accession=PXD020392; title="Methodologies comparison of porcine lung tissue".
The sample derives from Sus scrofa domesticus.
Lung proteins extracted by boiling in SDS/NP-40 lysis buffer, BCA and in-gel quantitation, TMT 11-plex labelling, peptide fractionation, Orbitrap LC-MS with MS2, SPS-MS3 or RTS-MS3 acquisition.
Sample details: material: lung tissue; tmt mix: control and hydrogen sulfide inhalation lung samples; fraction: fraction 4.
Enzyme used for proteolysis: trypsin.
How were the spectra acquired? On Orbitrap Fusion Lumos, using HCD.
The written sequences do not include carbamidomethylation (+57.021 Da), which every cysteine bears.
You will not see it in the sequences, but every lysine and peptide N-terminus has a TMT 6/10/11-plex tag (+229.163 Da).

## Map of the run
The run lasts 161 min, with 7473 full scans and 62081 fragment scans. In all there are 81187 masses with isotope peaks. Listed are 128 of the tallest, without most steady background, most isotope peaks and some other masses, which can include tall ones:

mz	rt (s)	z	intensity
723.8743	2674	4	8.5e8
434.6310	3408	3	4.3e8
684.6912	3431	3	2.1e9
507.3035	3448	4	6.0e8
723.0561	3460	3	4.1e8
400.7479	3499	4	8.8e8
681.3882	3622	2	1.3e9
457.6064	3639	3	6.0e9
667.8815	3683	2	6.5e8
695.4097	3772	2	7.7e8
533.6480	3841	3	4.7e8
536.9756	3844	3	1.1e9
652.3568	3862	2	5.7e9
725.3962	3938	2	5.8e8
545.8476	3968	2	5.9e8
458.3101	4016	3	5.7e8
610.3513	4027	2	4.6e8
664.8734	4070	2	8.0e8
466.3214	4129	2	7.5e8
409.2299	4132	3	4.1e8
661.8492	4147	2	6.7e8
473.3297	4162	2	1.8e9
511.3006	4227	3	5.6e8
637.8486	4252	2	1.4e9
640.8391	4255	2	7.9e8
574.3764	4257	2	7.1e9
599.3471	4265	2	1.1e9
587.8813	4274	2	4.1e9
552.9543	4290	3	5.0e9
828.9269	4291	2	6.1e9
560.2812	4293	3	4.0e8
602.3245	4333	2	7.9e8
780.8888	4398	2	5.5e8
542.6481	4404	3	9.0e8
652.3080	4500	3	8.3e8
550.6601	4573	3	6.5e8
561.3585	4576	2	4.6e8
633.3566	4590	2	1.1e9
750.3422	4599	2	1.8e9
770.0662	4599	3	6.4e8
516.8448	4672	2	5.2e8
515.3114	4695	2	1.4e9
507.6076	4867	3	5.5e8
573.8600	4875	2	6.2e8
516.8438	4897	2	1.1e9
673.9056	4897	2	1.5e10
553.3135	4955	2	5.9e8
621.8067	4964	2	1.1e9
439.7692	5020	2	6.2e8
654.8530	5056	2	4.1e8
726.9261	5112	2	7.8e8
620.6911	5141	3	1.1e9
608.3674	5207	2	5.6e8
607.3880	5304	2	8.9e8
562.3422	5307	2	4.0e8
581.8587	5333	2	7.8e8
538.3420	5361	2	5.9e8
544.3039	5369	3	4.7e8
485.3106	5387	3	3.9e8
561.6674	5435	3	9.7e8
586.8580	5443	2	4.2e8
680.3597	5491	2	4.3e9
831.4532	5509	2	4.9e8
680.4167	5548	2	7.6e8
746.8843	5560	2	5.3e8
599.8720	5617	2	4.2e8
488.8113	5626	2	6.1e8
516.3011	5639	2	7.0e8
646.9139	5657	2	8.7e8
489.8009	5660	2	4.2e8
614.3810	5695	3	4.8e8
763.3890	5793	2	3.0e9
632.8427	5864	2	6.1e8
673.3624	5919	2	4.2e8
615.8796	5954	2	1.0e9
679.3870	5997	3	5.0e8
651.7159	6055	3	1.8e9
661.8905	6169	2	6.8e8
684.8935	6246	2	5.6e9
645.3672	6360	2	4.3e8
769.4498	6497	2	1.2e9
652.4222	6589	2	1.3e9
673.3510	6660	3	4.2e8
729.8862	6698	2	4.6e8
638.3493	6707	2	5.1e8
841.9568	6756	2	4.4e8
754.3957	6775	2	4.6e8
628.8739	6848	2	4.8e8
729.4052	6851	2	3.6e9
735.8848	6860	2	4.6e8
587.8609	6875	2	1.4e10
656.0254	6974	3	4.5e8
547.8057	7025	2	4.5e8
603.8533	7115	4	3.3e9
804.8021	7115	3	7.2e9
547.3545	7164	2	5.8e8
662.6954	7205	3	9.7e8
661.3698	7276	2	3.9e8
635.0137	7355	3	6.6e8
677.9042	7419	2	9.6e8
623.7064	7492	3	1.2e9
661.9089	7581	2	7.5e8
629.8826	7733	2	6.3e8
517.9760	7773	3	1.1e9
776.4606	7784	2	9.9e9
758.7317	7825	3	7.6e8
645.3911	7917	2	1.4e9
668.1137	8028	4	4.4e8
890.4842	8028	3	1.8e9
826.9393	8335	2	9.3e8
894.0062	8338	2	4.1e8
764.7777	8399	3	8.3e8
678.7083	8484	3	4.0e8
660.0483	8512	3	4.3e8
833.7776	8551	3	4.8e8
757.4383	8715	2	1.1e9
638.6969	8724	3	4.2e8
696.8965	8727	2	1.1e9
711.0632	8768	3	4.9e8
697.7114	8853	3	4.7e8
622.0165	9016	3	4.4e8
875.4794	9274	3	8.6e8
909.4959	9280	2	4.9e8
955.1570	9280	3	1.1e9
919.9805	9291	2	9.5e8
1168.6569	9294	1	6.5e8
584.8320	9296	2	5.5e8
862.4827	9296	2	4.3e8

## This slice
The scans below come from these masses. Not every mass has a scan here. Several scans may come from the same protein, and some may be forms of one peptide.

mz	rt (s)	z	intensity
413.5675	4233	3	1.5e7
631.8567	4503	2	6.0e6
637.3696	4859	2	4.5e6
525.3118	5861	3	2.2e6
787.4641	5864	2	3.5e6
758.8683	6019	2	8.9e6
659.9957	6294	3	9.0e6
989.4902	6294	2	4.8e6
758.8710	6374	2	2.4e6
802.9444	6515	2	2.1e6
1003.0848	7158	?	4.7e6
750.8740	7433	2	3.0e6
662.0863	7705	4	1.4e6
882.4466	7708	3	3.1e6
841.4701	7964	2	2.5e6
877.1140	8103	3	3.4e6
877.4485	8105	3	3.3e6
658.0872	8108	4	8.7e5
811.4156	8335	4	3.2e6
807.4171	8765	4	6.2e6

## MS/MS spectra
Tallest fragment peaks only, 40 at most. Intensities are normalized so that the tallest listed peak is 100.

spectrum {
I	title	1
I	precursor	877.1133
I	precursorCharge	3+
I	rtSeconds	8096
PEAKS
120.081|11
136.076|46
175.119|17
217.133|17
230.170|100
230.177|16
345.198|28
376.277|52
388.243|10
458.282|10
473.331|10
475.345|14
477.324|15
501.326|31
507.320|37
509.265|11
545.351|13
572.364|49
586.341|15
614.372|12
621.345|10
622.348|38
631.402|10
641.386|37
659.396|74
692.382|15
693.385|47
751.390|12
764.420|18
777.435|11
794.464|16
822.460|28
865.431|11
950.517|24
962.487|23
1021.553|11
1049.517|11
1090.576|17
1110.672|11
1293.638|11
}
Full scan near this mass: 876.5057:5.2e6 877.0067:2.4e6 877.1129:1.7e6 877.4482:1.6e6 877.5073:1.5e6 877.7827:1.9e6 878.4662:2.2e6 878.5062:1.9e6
Assignments:
* 376.277 = y1 +K
* 507.320 = y2 +M
* 622.348 = y3 +D
* 751.390 = y4 +E
* 865.431 = y5 +N
* 962.487 = y6 +P
* 1049.517 = y7 +S
* 1293.638 = y9 +PF
* 388.243 = b2 +GT
* 501.326 = b3 +L
* 572.364 = b4 +A
* 659.396 = b5 +S
* 822.460 = b6 +Y
* 950.517 = b7 +Q
* 1021.553 = b8 +A
* 641.386 = b5-H2O
* 1090.576 = b9-H2O
* 473.331 = a3
* 631.402 = a5
* 794.464 = a6
* 120.081 = imm. F
* 136.076 = imm. Y
* 230.170 = whole tag
Call: GTLASYQASVEPFSPNEDMK
Est. probability: 0.99

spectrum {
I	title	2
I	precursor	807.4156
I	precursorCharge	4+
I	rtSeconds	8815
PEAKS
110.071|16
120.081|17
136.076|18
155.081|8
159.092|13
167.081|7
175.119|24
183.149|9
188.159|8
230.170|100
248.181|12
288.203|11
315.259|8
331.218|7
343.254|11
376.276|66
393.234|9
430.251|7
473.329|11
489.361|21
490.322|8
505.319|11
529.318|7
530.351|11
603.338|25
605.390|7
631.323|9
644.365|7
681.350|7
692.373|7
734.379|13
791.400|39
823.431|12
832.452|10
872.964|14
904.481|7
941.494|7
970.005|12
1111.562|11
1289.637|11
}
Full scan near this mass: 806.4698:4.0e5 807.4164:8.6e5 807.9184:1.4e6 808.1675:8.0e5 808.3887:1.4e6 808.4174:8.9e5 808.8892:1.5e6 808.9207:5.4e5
Assignments:
* 175.119 = y1 +R
* 692.373 = y6
* 1289.637 = y11
* 823.431 = y14(2+) +LSR
* 872.964 = y15(2+) +V
* 941.494 = y16(2+) +H
* 970.005 = y17(2+) +G
* 1111.562 = y20(2+) +GPE
* 603.338 = b3 +MLE
* 734.379 = b4 +M
* 791.400 = b5 +G
* 904.481 = b6 +I
* 110.071 = imm. H
* 120.081 = imm. F
* 230.170 = whole tag
Call: MLEMGITGPEGHVLSRPEELEAEAVFR
Est. probability: 0.90

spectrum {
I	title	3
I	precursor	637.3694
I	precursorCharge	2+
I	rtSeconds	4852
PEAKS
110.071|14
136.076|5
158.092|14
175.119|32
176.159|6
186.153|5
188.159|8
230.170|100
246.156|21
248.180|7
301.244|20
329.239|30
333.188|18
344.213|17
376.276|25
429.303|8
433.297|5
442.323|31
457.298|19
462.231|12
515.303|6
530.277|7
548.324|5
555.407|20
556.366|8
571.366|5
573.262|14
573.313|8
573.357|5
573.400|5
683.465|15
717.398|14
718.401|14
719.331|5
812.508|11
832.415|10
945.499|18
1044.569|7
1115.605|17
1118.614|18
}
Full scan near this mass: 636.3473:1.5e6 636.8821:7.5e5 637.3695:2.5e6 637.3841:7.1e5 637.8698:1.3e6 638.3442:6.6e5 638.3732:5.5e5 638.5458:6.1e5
Assignments:
* 175.119 = y1 +R
* 246.156 = y2 +A
* 333.188 = y3 +S
* 462.231 = y4 +E
* 719.331 = y6 +QE
* 832.415 = y7 +L
* 945.499 = y8 +L
* 329.239 = b1 +V
* 442.323 = b2 +L
* 555.407 = b3 +L
* 683.465 = b4 +Q
* 812.508 = b5 +E
* 158.092 = y1-NH3
* 573.262 = y5-H2O
* 301.244 = a1
* 230.170 = whole tag
Call: VLLQEESAR
Est. probability: 0.75

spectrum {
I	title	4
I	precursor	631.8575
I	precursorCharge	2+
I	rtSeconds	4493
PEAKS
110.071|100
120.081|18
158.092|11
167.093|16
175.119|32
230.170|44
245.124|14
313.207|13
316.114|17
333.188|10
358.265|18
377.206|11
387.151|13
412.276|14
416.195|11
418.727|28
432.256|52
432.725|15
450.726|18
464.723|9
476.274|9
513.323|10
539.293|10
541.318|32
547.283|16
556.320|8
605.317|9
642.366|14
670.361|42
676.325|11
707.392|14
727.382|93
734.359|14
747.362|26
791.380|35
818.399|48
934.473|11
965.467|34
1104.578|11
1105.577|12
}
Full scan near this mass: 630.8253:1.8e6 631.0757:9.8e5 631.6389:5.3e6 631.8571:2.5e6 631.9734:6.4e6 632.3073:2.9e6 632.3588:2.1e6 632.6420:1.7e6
Assignments:
* 175.119 = y1 +R
* 556.320 = y5
* 934.473 = y8 +SYQ
* 707.392 = b4
* 158.092 = y1-NH3
* 539.293 = y5-NH3
* 230.170 = whole tag
Call: VSYQPGNLR
Est. probability: 0.90
Likely co-fragmented peptide: M[Oxidation]VEEGHFAAEDVASR [z=3] - y3 333.188, y4 432.256, b2 476.274, y5 547.283, b3 605.317, y6 676.325, b4 734.359, y7 747.362, b5 791.380, y8 818.399, y9 965.467

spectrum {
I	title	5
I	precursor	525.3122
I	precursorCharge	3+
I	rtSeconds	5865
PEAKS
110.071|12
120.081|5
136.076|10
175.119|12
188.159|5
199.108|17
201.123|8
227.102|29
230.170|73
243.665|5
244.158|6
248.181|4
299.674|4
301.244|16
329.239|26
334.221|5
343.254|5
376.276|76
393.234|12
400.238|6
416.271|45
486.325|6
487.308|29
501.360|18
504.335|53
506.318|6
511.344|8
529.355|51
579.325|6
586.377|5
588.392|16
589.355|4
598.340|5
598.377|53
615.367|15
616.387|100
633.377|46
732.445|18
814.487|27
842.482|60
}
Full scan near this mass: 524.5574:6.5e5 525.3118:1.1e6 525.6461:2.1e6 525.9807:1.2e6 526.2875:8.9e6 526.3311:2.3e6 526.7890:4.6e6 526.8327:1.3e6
Assignments:
* 376.276 = y1 +K
* 504.335 = y2 +Q
* 633.377 = y3 +E
* 732.445 = y4 +V
* 329.239 = b1 +V
* 416.271 = b2 +S
* 529.355 = b3 +L
* 616.387 = b4 +S
* 842.482 = b6 +PE
* 486.325 = y2-H2O
* 487.308 = y2-NH3
* 244.158 = y2-NH3(2+)
* 615.367 = y3-H2O
* 511.344 = b3-H2O
* 598.377 = b4-H2O
* 301.244 = a1
* 501.360 = a3
* 588.392 = a4
* 814.487 = a6
* 199.108 = int(PE-CO)
* 201.123 = int(SL)
* 227.102 = int(PE)
* 230.170 = whole tag
Call: VSLSPEVEQK
Est. probability: 0.99

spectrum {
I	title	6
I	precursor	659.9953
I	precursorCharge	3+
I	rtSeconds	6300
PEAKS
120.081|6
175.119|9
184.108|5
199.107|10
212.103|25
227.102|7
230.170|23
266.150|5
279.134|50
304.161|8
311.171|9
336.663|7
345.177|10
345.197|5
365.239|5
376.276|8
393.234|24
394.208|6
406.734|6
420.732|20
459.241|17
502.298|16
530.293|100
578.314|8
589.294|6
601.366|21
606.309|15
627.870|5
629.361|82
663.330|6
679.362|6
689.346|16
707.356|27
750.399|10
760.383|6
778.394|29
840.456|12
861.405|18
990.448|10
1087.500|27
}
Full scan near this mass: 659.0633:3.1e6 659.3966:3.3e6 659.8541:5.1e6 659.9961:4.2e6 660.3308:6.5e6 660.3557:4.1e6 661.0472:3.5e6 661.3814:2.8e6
Assignments:
* 175.119 = y1 +R
* 304.161 = y2 +E
* 589.294 = y5 +GVE
* 861.405 = y8 +GTN
* 990.448 = y9 +E
* 1087.500 = y10 +P
* 345.197 = b1 +D
* 459.241 = b2 +N
* 606.309 = b3 +F
* 707.356 = b4 +T
* 778.394 = b5 +A
* 689.346 = b4-H2O
* 578.314 = a3
* 679.362 = a4
* 750.399 = a5
* 120.081 = imm. F
* 230.170 = whole tag
Call: DNFTAIPEGTNGVEER
Est. probability: 0.99

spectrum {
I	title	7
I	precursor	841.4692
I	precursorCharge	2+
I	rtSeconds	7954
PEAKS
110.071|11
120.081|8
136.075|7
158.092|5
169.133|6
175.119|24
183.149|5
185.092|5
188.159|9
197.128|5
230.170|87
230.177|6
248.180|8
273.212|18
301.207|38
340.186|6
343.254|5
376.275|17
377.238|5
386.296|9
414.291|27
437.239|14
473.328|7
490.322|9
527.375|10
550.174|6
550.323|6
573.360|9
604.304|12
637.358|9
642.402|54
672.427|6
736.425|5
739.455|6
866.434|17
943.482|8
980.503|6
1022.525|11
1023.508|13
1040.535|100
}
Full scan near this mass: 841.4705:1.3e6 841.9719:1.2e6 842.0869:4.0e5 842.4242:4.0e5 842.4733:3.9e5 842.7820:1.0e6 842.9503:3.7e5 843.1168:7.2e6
Assignments:
* 175.119 = y1 +R
* 604.304 = y5
* 943.482 = y8 +PLE
* 1040.535 = y9 +P
* 301.207 = b1 +A
* 414.291 = b2 +L
* 527.375 = b3 +L
* 642.402 = b4 +D
* 739.455 = b5 +P
* 158.092 = y1-NH3
* 1022.525 = y9-H2O
* 1023.508 = y9-NH3
* 273.212 = a1
* 386.296 = a2
* 340.186 = int(PLE)
* 437.239 = int(PPLE)
* 550.323 = int(PPLEL)
* 230.170 = whole tag
Call: ALLDPPLELNSDR
Est. probability: 0.99

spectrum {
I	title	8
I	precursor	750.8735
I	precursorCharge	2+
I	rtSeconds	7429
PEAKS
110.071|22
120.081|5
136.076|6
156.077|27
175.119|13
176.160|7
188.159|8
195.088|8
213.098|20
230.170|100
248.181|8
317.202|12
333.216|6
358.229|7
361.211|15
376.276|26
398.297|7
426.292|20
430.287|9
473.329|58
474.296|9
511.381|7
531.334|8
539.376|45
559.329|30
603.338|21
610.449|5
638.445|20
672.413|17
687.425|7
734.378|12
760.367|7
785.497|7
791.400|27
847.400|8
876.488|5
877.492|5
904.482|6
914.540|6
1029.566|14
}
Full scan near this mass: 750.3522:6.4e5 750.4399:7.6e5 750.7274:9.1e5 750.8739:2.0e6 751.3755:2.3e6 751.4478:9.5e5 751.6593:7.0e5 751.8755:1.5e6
Relative to scan 2, this peptide measures about 1725.90 Da lighter. The peaks in common include that scan's b3, b4, b5 and b6.
Assignments:
* 156.077 = y1 +H
* 213.098 = y2 +G
* 361.211 = b1 +M
* 474.296 = b2 +L
* 603.338 = b3 +E
* 734.378 = b4 +M
* 791.400 = b5 +G
* 904.482 = b6 +I
* 195.088 = y2-H2O
* 333.216 = a1
* 876.488 = a6
* 110.071 = imm. H
* 230.170 = whole tag
* 877.492 = a6 isotope
Call: MLEMGITGPEGH
Est. probability: 0.99

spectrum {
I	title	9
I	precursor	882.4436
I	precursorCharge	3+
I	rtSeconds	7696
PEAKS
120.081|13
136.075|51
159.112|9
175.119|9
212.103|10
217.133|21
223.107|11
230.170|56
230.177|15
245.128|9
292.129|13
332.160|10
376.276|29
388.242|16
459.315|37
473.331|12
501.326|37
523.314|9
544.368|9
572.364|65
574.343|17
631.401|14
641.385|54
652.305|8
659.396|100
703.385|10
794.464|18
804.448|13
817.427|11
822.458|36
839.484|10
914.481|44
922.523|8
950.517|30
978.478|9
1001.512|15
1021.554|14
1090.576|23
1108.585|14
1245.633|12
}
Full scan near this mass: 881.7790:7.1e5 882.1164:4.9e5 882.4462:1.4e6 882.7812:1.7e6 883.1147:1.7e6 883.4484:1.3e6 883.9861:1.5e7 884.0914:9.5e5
Relative to scan 1, the neutral mass is about 15.99 Da heavier. Shared peaks include that scan's b2, b3, b4, b5, b6, b7, b8 and y1. Shifted by that mass: that scan's y2 to 523.314, y6 to 978.478.
Assignments:
* 376.276 = y1 +K
* 523.314 = y2 +M[Oxidation]
* 978.478 = y6
* 388.242 = b2 +GT
* 501.326 = b3 +L
* 572.364 = b4 +A
* 659.396 = b5 +S
* 822.458 = b6 +Y
* 950.517 = b7 +Q
* 1021.554 = b8 +A
* 1108.585 = b9 +S
* 459.315 = y2-CH4SO
* 574.343 = y3-CH4SO
* 703.385 = y4-CH4SO
* 817.427 = y5-CH4SO
* 914.481 = y6-CH4SO
* 1001.512 = y7-CH4SO
* 1245.633 = y9-CH4SO
* 641.385 = b5-H2O
* 804.448 = b6-H2O
* 1090.576 = b9-H2O
* 473.331 = a3
* 544.368 = a4
* 631.401 = a5
* 794.464 = a6
* 922.523 = a7
* 212.103 = int(PN)
* 217.133 = int(PF-CO)
* 245.128 = int(PF)
* 292.129 = int(YQ)
* 332.160 = int(PFS)
* 120.081 = imm. F
* 136.075 = imm. Y
* 230.170 = whole tag
Call: GTLASYQASVEPFSPNEDM[Oxidation]K
Est. probability: 0.99

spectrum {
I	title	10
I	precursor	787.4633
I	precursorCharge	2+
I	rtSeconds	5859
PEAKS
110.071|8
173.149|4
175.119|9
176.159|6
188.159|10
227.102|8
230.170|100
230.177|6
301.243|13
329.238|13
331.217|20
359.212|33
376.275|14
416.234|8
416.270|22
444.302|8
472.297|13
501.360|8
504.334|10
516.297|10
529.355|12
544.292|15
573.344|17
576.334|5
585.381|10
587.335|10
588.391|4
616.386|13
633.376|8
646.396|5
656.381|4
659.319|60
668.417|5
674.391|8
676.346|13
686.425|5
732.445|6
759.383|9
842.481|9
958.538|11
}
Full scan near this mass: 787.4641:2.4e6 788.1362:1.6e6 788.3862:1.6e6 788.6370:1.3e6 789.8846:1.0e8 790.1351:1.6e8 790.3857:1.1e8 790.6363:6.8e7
The same neutral mass as scan 5, at another charge and at about the same time. Shared peaks include that scan's b2, b3, b4, b6, y1, y2, y3 and y4.
Assignments:
* 376.275 = y1 +K
* 504.334 = y2 +Q
* 633.376 = y3 +E
* 732.445 = y4 +V
* 958.538 = y6 +PE
* 329.238 = b1 +V
* 416.270 = b2 +S
* 529.355 = b3 +L
* 616.386 = b4 +S
* 842.481 = b6 +PE
* 301.243 = a1
* 501.360 = a3
* 588.391 = a4
* 230.170 = whole tag
Call: VSLSPEVEQK
Est. probability: 0.99

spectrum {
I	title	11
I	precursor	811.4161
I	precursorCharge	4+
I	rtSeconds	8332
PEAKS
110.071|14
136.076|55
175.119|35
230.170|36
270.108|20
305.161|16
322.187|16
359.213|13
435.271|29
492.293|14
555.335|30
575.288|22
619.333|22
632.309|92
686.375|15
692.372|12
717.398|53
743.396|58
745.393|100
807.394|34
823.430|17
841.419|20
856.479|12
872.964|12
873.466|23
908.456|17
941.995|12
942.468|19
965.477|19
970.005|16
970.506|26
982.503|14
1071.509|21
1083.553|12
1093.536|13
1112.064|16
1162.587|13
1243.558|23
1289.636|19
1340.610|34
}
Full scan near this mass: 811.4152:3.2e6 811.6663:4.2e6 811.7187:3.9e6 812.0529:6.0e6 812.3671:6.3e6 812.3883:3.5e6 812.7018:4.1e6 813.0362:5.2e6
Relative to scan 2, the neutral mass is about 16.00 Da heavier. Shared peaks include that scan's y1, y6, y11, y14(2+), y15(2+) and y17(2+). Shifted by that mass: scan 2's b3 to 619.333, b5 to 807.394.
Assignments:
* 175.119 = y1 +R
* 322.187 = y2 +F
* 492.293 = y4 +AV
* 692.372 = y6 +AE
* 1289.636 = y11
* 823.430 = y14(2+) +LSR
* 872.964 = y15(2+) +V
* 970.005 = y17(2+) +GH
* 619.333 = b3 +M[Oxidation]LE
* 807.394 = b5 +MG
* 305.161 = y2-NH3
* 555.335 = b3-CH4SO
* 686.375 = b4-CH4SO
* 743.396 = b5-CH4SO
* 856.479 = b6-CH4SO
* 110.071 = imm. H
* 230.170 = whole tag
* 873.466 = y15(2+) isotope
* 970.506 = y17(2+) isotope
Call: M[Oxidation]LEMGITGPEGHVLSRPEELEAEAVFR
Est. probability: 0.90
Likely co-fragmented peptide: ESEGLYGQPGDETYQDIFR [z=3] - y3 435.271, b3 575.288, b4 632.309, b5 745.393, y6 841.419, b6 908.456, y7 942.468, b7 965.477, y8 1071.509, b8 1093.536, y10 1243.558, y11 1340.610

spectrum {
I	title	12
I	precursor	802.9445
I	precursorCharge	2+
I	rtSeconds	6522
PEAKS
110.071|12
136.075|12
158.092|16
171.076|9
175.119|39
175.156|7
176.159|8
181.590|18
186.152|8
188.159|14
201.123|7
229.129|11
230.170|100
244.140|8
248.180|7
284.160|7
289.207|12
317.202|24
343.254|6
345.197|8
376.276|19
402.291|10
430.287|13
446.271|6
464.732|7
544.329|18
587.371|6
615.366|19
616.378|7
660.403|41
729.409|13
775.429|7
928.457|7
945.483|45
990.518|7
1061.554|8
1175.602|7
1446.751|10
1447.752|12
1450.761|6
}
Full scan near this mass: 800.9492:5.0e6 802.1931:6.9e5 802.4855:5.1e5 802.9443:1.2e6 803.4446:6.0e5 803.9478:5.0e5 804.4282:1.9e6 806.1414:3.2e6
Assignments:
* 175.119 = y1 +R
* 446.271 = y4 +SLA
* 660.403 = y6 +IT
* 775.429 = y7 +D
* 990.518 = y9 +NT
* 1061.554 = y10 +A
* 1175.602 = y11 +N
* 317.202 = b1 +S
* 430.287 = b2 +L
* 544.329 = b3 +N
* 615.366 = b4 +A
* 729.409 = b5 +N
* 945.483 = b7 +TD
* 158.092 = y1-NH3
* 229.129 = y2-NH3
* 928.457 = b7-NH3
* 289.207 = a1
* 402.291 = a2
* 587.371 = a4
* 201.123 = int(SL)
* 230.170 = whole tag
Call: SLNANTDITSLAR
Est. probability: 0.99

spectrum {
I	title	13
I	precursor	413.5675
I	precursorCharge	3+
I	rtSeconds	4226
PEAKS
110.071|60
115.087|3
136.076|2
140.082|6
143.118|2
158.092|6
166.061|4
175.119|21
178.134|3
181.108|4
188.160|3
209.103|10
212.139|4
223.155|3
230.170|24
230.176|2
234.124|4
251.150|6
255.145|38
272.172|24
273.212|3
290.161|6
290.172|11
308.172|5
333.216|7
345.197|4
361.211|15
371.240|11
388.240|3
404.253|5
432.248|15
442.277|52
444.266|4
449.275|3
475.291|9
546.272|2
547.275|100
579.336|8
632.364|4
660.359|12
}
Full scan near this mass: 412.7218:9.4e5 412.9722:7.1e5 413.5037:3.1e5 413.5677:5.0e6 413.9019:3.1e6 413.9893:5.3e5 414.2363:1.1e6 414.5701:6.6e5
Assignments:
* 175.119 = y1 +R
* 272.172 = y2 +P
* 371.240 = y3 +V
* 442.277 = y4 +A
* 579.336 = y5 +H
* 290.172 = y5(2+)
* 361.211 = b1 +M
* 432.248 = b2 +A
* 547.275 = b3 +D
* 660.359 = b4 +L
* 158.092 = y1-NH3
* 255.145 = y2-NH3
* 333.216 = a1
* 404.253 = a2
* 632.364 = a4
* 181.108 = int(HA-CO)
* 209.103 = int(HA)
* 223.155 = int(LH-CO)
* 251.150 = int(LH)
* 308.172 = int(HAV)
* 110.071 = imm. H
* 230.170 = whole tag
Call: MADLHAVPR
Est. probability: 0.99

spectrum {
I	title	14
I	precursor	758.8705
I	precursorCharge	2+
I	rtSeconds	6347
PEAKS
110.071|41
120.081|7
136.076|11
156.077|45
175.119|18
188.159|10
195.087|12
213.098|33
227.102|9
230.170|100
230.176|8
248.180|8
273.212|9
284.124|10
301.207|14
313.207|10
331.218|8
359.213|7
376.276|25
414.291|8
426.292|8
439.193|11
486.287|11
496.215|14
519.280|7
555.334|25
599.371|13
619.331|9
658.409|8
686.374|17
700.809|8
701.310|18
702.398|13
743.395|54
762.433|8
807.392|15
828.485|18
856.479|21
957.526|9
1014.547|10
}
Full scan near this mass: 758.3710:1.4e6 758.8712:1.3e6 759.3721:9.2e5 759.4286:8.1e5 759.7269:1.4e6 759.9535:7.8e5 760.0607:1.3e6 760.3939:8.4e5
Compared with scan 8, this peptide measures about 15.99 Da heavier. Shared peaks include scan 8's y1 and y2. Moved by the same mass: that scan's b3 to 619.331, b5 to 807.392.
Assignments:
* 156.077 = y1 +H
* 213.098 = y2 +G
* 439.193 = y4 +PE
* 496.215 = y5 +G
* 619.331 = b3 +M[Oxidation]LE
* 807.392 = b5 +MG
* 195.087 = y2-H2O
* 426.292 = b2-CH4SO
* 555.334 = b3-CH4SO
* 686.374 = b4-CH4SO
* 743.395 = b5-CH4SO
* 856.479 = b6-CH4SO
* 957.526 = b7-CH4SO
* 1014.547 = b8-CH4SO
* 284.124 = int(GPE)
* 110.071 = imm. H
* 230.170 = whole tag
Call: M[Oxidation]LEMGITGPEGH
Est. probability: 0.98

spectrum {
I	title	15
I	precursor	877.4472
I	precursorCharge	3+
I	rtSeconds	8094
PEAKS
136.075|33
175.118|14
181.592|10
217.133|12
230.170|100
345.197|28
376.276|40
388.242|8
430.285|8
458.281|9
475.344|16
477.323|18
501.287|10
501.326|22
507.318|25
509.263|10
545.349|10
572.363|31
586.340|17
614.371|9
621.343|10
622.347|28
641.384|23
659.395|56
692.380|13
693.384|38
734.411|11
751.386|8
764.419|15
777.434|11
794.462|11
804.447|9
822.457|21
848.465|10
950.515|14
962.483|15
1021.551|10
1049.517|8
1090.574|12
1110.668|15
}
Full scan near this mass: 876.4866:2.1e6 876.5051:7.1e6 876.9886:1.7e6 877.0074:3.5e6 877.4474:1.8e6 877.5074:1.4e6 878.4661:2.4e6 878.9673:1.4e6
Assignments:
* 376.276 = y1 +K
* 507.318 = y2 +M
* 622.347 = y3 +D
* 751.386 = y4 +E
* 962.483 = y6 +PN
* 1049.517 = y7 +S
* 388.242 = b2 +GT
* 501.326 = b3 +L
* 572.363 = b4 +A
* 659.395 = b5 +S
* 822.457 = b6 +Y
* 950.515 = b7 +Q
* 1021.551 = b8 +A
* 641.384 = b5-H2O
* 804.447 = b6-H2O
* 1090.574 = b9-H2O
* 794.462 = a6
* 136.075 = imm. Y
* 230.170 = whole tag
Call: GTLASYQASVEPFSPNEDMK at M+1
Est. probability: 0.99

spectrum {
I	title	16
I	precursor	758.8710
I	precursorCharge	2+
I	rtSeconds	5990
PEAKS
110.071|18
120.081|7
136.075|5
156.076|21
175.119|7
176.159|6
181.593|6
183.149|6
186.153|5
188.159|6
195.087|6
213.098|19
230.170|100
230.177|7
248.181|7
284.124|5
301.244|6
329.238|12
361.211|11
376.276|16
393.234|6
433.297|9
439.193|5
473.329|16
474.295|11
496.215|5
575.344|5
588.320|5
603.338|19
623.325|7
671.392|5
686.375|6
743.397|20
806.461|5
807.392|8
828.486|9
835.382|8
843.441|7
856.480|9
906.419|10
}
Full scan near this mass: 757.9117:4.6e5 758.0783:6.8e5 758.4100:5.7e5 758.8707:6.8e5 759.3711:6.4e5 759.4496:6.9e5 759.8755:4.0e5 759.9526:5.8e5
Same precursor as scan 14, but 6 min earlier. A modification may sit on another residue here, which would move the fragments between the two sites. Recurring here: that scan's b5, y1, y2, y4 and y5.
Assignments:
* 156.076 = y1 +H
* 213.098 = y2 +G
* 439.193 = y4 +PE
* 496.215 = y5 +G
* 361.211 = b1 +M
* 474.295 = b2 +L
* 603.338 = b3 +E
* 807.392 = b5 +M[Oxidation]G
* 195.087 = y2-H2O
* 686.375 = b4-CH4SO
* 743.397 = b5-CH4SO
* 856.480 = b6-CH4SO
* 575.344 = a3
* 284.124 = int(GPE)
* 110.071 = imm. H
* 230.170 = whole tag
Call: MLEM[Oxidation]GITGPEGH
Est. probability: 0.99

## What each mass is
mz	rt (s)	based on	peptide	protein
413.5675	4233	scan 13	MADLHAVPR	Dihydropyrimidinase-related protein 3 (A0A480J4N5)
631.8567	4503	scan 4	VSYQPGNLR	Uncharacterized protein (A0A4X1SEB3)
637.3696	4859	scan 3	VLLQEESAR (uncertain)	-
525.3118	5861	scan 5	VSLSPEVEQK	Uncharacterized protein (A0A4X1SEB3)
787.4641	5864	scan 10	VSLSPEVEQK	Uncharacterized protein (A0A4X1SEB3)
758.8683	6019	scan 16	MLEM[Oxidation]GITGPEGH	Dihydropyrimidinase-related protein 3 (A0A480J4N5)
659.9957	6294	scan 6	DNFTAIPEGTNGVEER	Dihydropyrimidinase-related protein 3 (A0A480J4N5)
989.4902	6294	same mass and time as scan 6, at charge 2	DNFTAIPEGTNGVEER	Dihydropyrimidinase-related protein 3 (A0A480J4N5)
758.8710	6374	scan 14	M[Oxidation]LEMGITGPEGH	Dihydropyrimidinase-related protein 3 (A0A480J4N5)
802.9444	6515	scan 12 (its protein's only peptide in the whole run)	SLNANTDITSLAR	KIFAP3 (rests on one peptide)
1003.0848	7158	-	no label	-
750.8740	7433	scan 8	MLEMGITGPEGH	Dihydropyrimidinase-related protein 3 (A0A480J4N5)
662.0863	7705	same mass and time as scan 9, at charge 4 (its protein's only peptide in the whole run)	GTLASYQASVEPFSPNEDM[Oxidation]K	SCGB1A1 (rests on one peptide)
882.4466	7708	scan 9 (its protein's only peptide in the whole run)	GTLASYQASVEPFSPNEDM[Oxidation]K	SCGB1A1 (rests on one peptide)
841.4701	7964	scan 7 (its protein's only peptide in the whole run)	ALLDPPLELNSDR	SH3 domain-binding protein 4 (A0A8D0T1X8) (rests on one peptide)
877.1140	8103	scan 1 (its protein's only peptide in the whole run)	GTLASYQASVEPFSPNEDMK	SCGB1A1 (rests on one peptide)
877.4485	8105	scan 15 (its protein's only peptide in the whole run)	GTLASYQASVEPFSPNEDMK at M+1	SCGB1A1 (rests on one peptide)
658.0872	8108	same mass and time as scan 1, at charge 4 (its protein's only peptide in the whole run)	GTLASYQASVEPFSPNEDMK	SCGB1A1 (rests on one peptide)
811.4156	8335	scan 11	M[Oxidation]LEMGITGPEGHVLSRPEELEAEAVFR	Dihydropyrimidinase-related protein 3 (A0A480J4N5)
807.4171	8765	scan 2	MLEMGITGPEGHVLSRPEELEAEAVFR	Dihydropyrimidinase-related protein 3 (A0A480J4N5)

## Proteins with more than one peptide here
- Scans 2, 6, 8, 11, 13, 14 and 16: 4 peptides of Dihydropyrimidinase-related protein 3 (A0A480J4N5). These scans cover residues 326-352, 460-475 and 602-610 of its 684 residues.
- Scans 4, 5 and 10: 2 peptides of Uncharacterized protein (LOC733579, A0A4X1SEB3). These scans cover residues 61-69 and 84-93 of its 492 residues.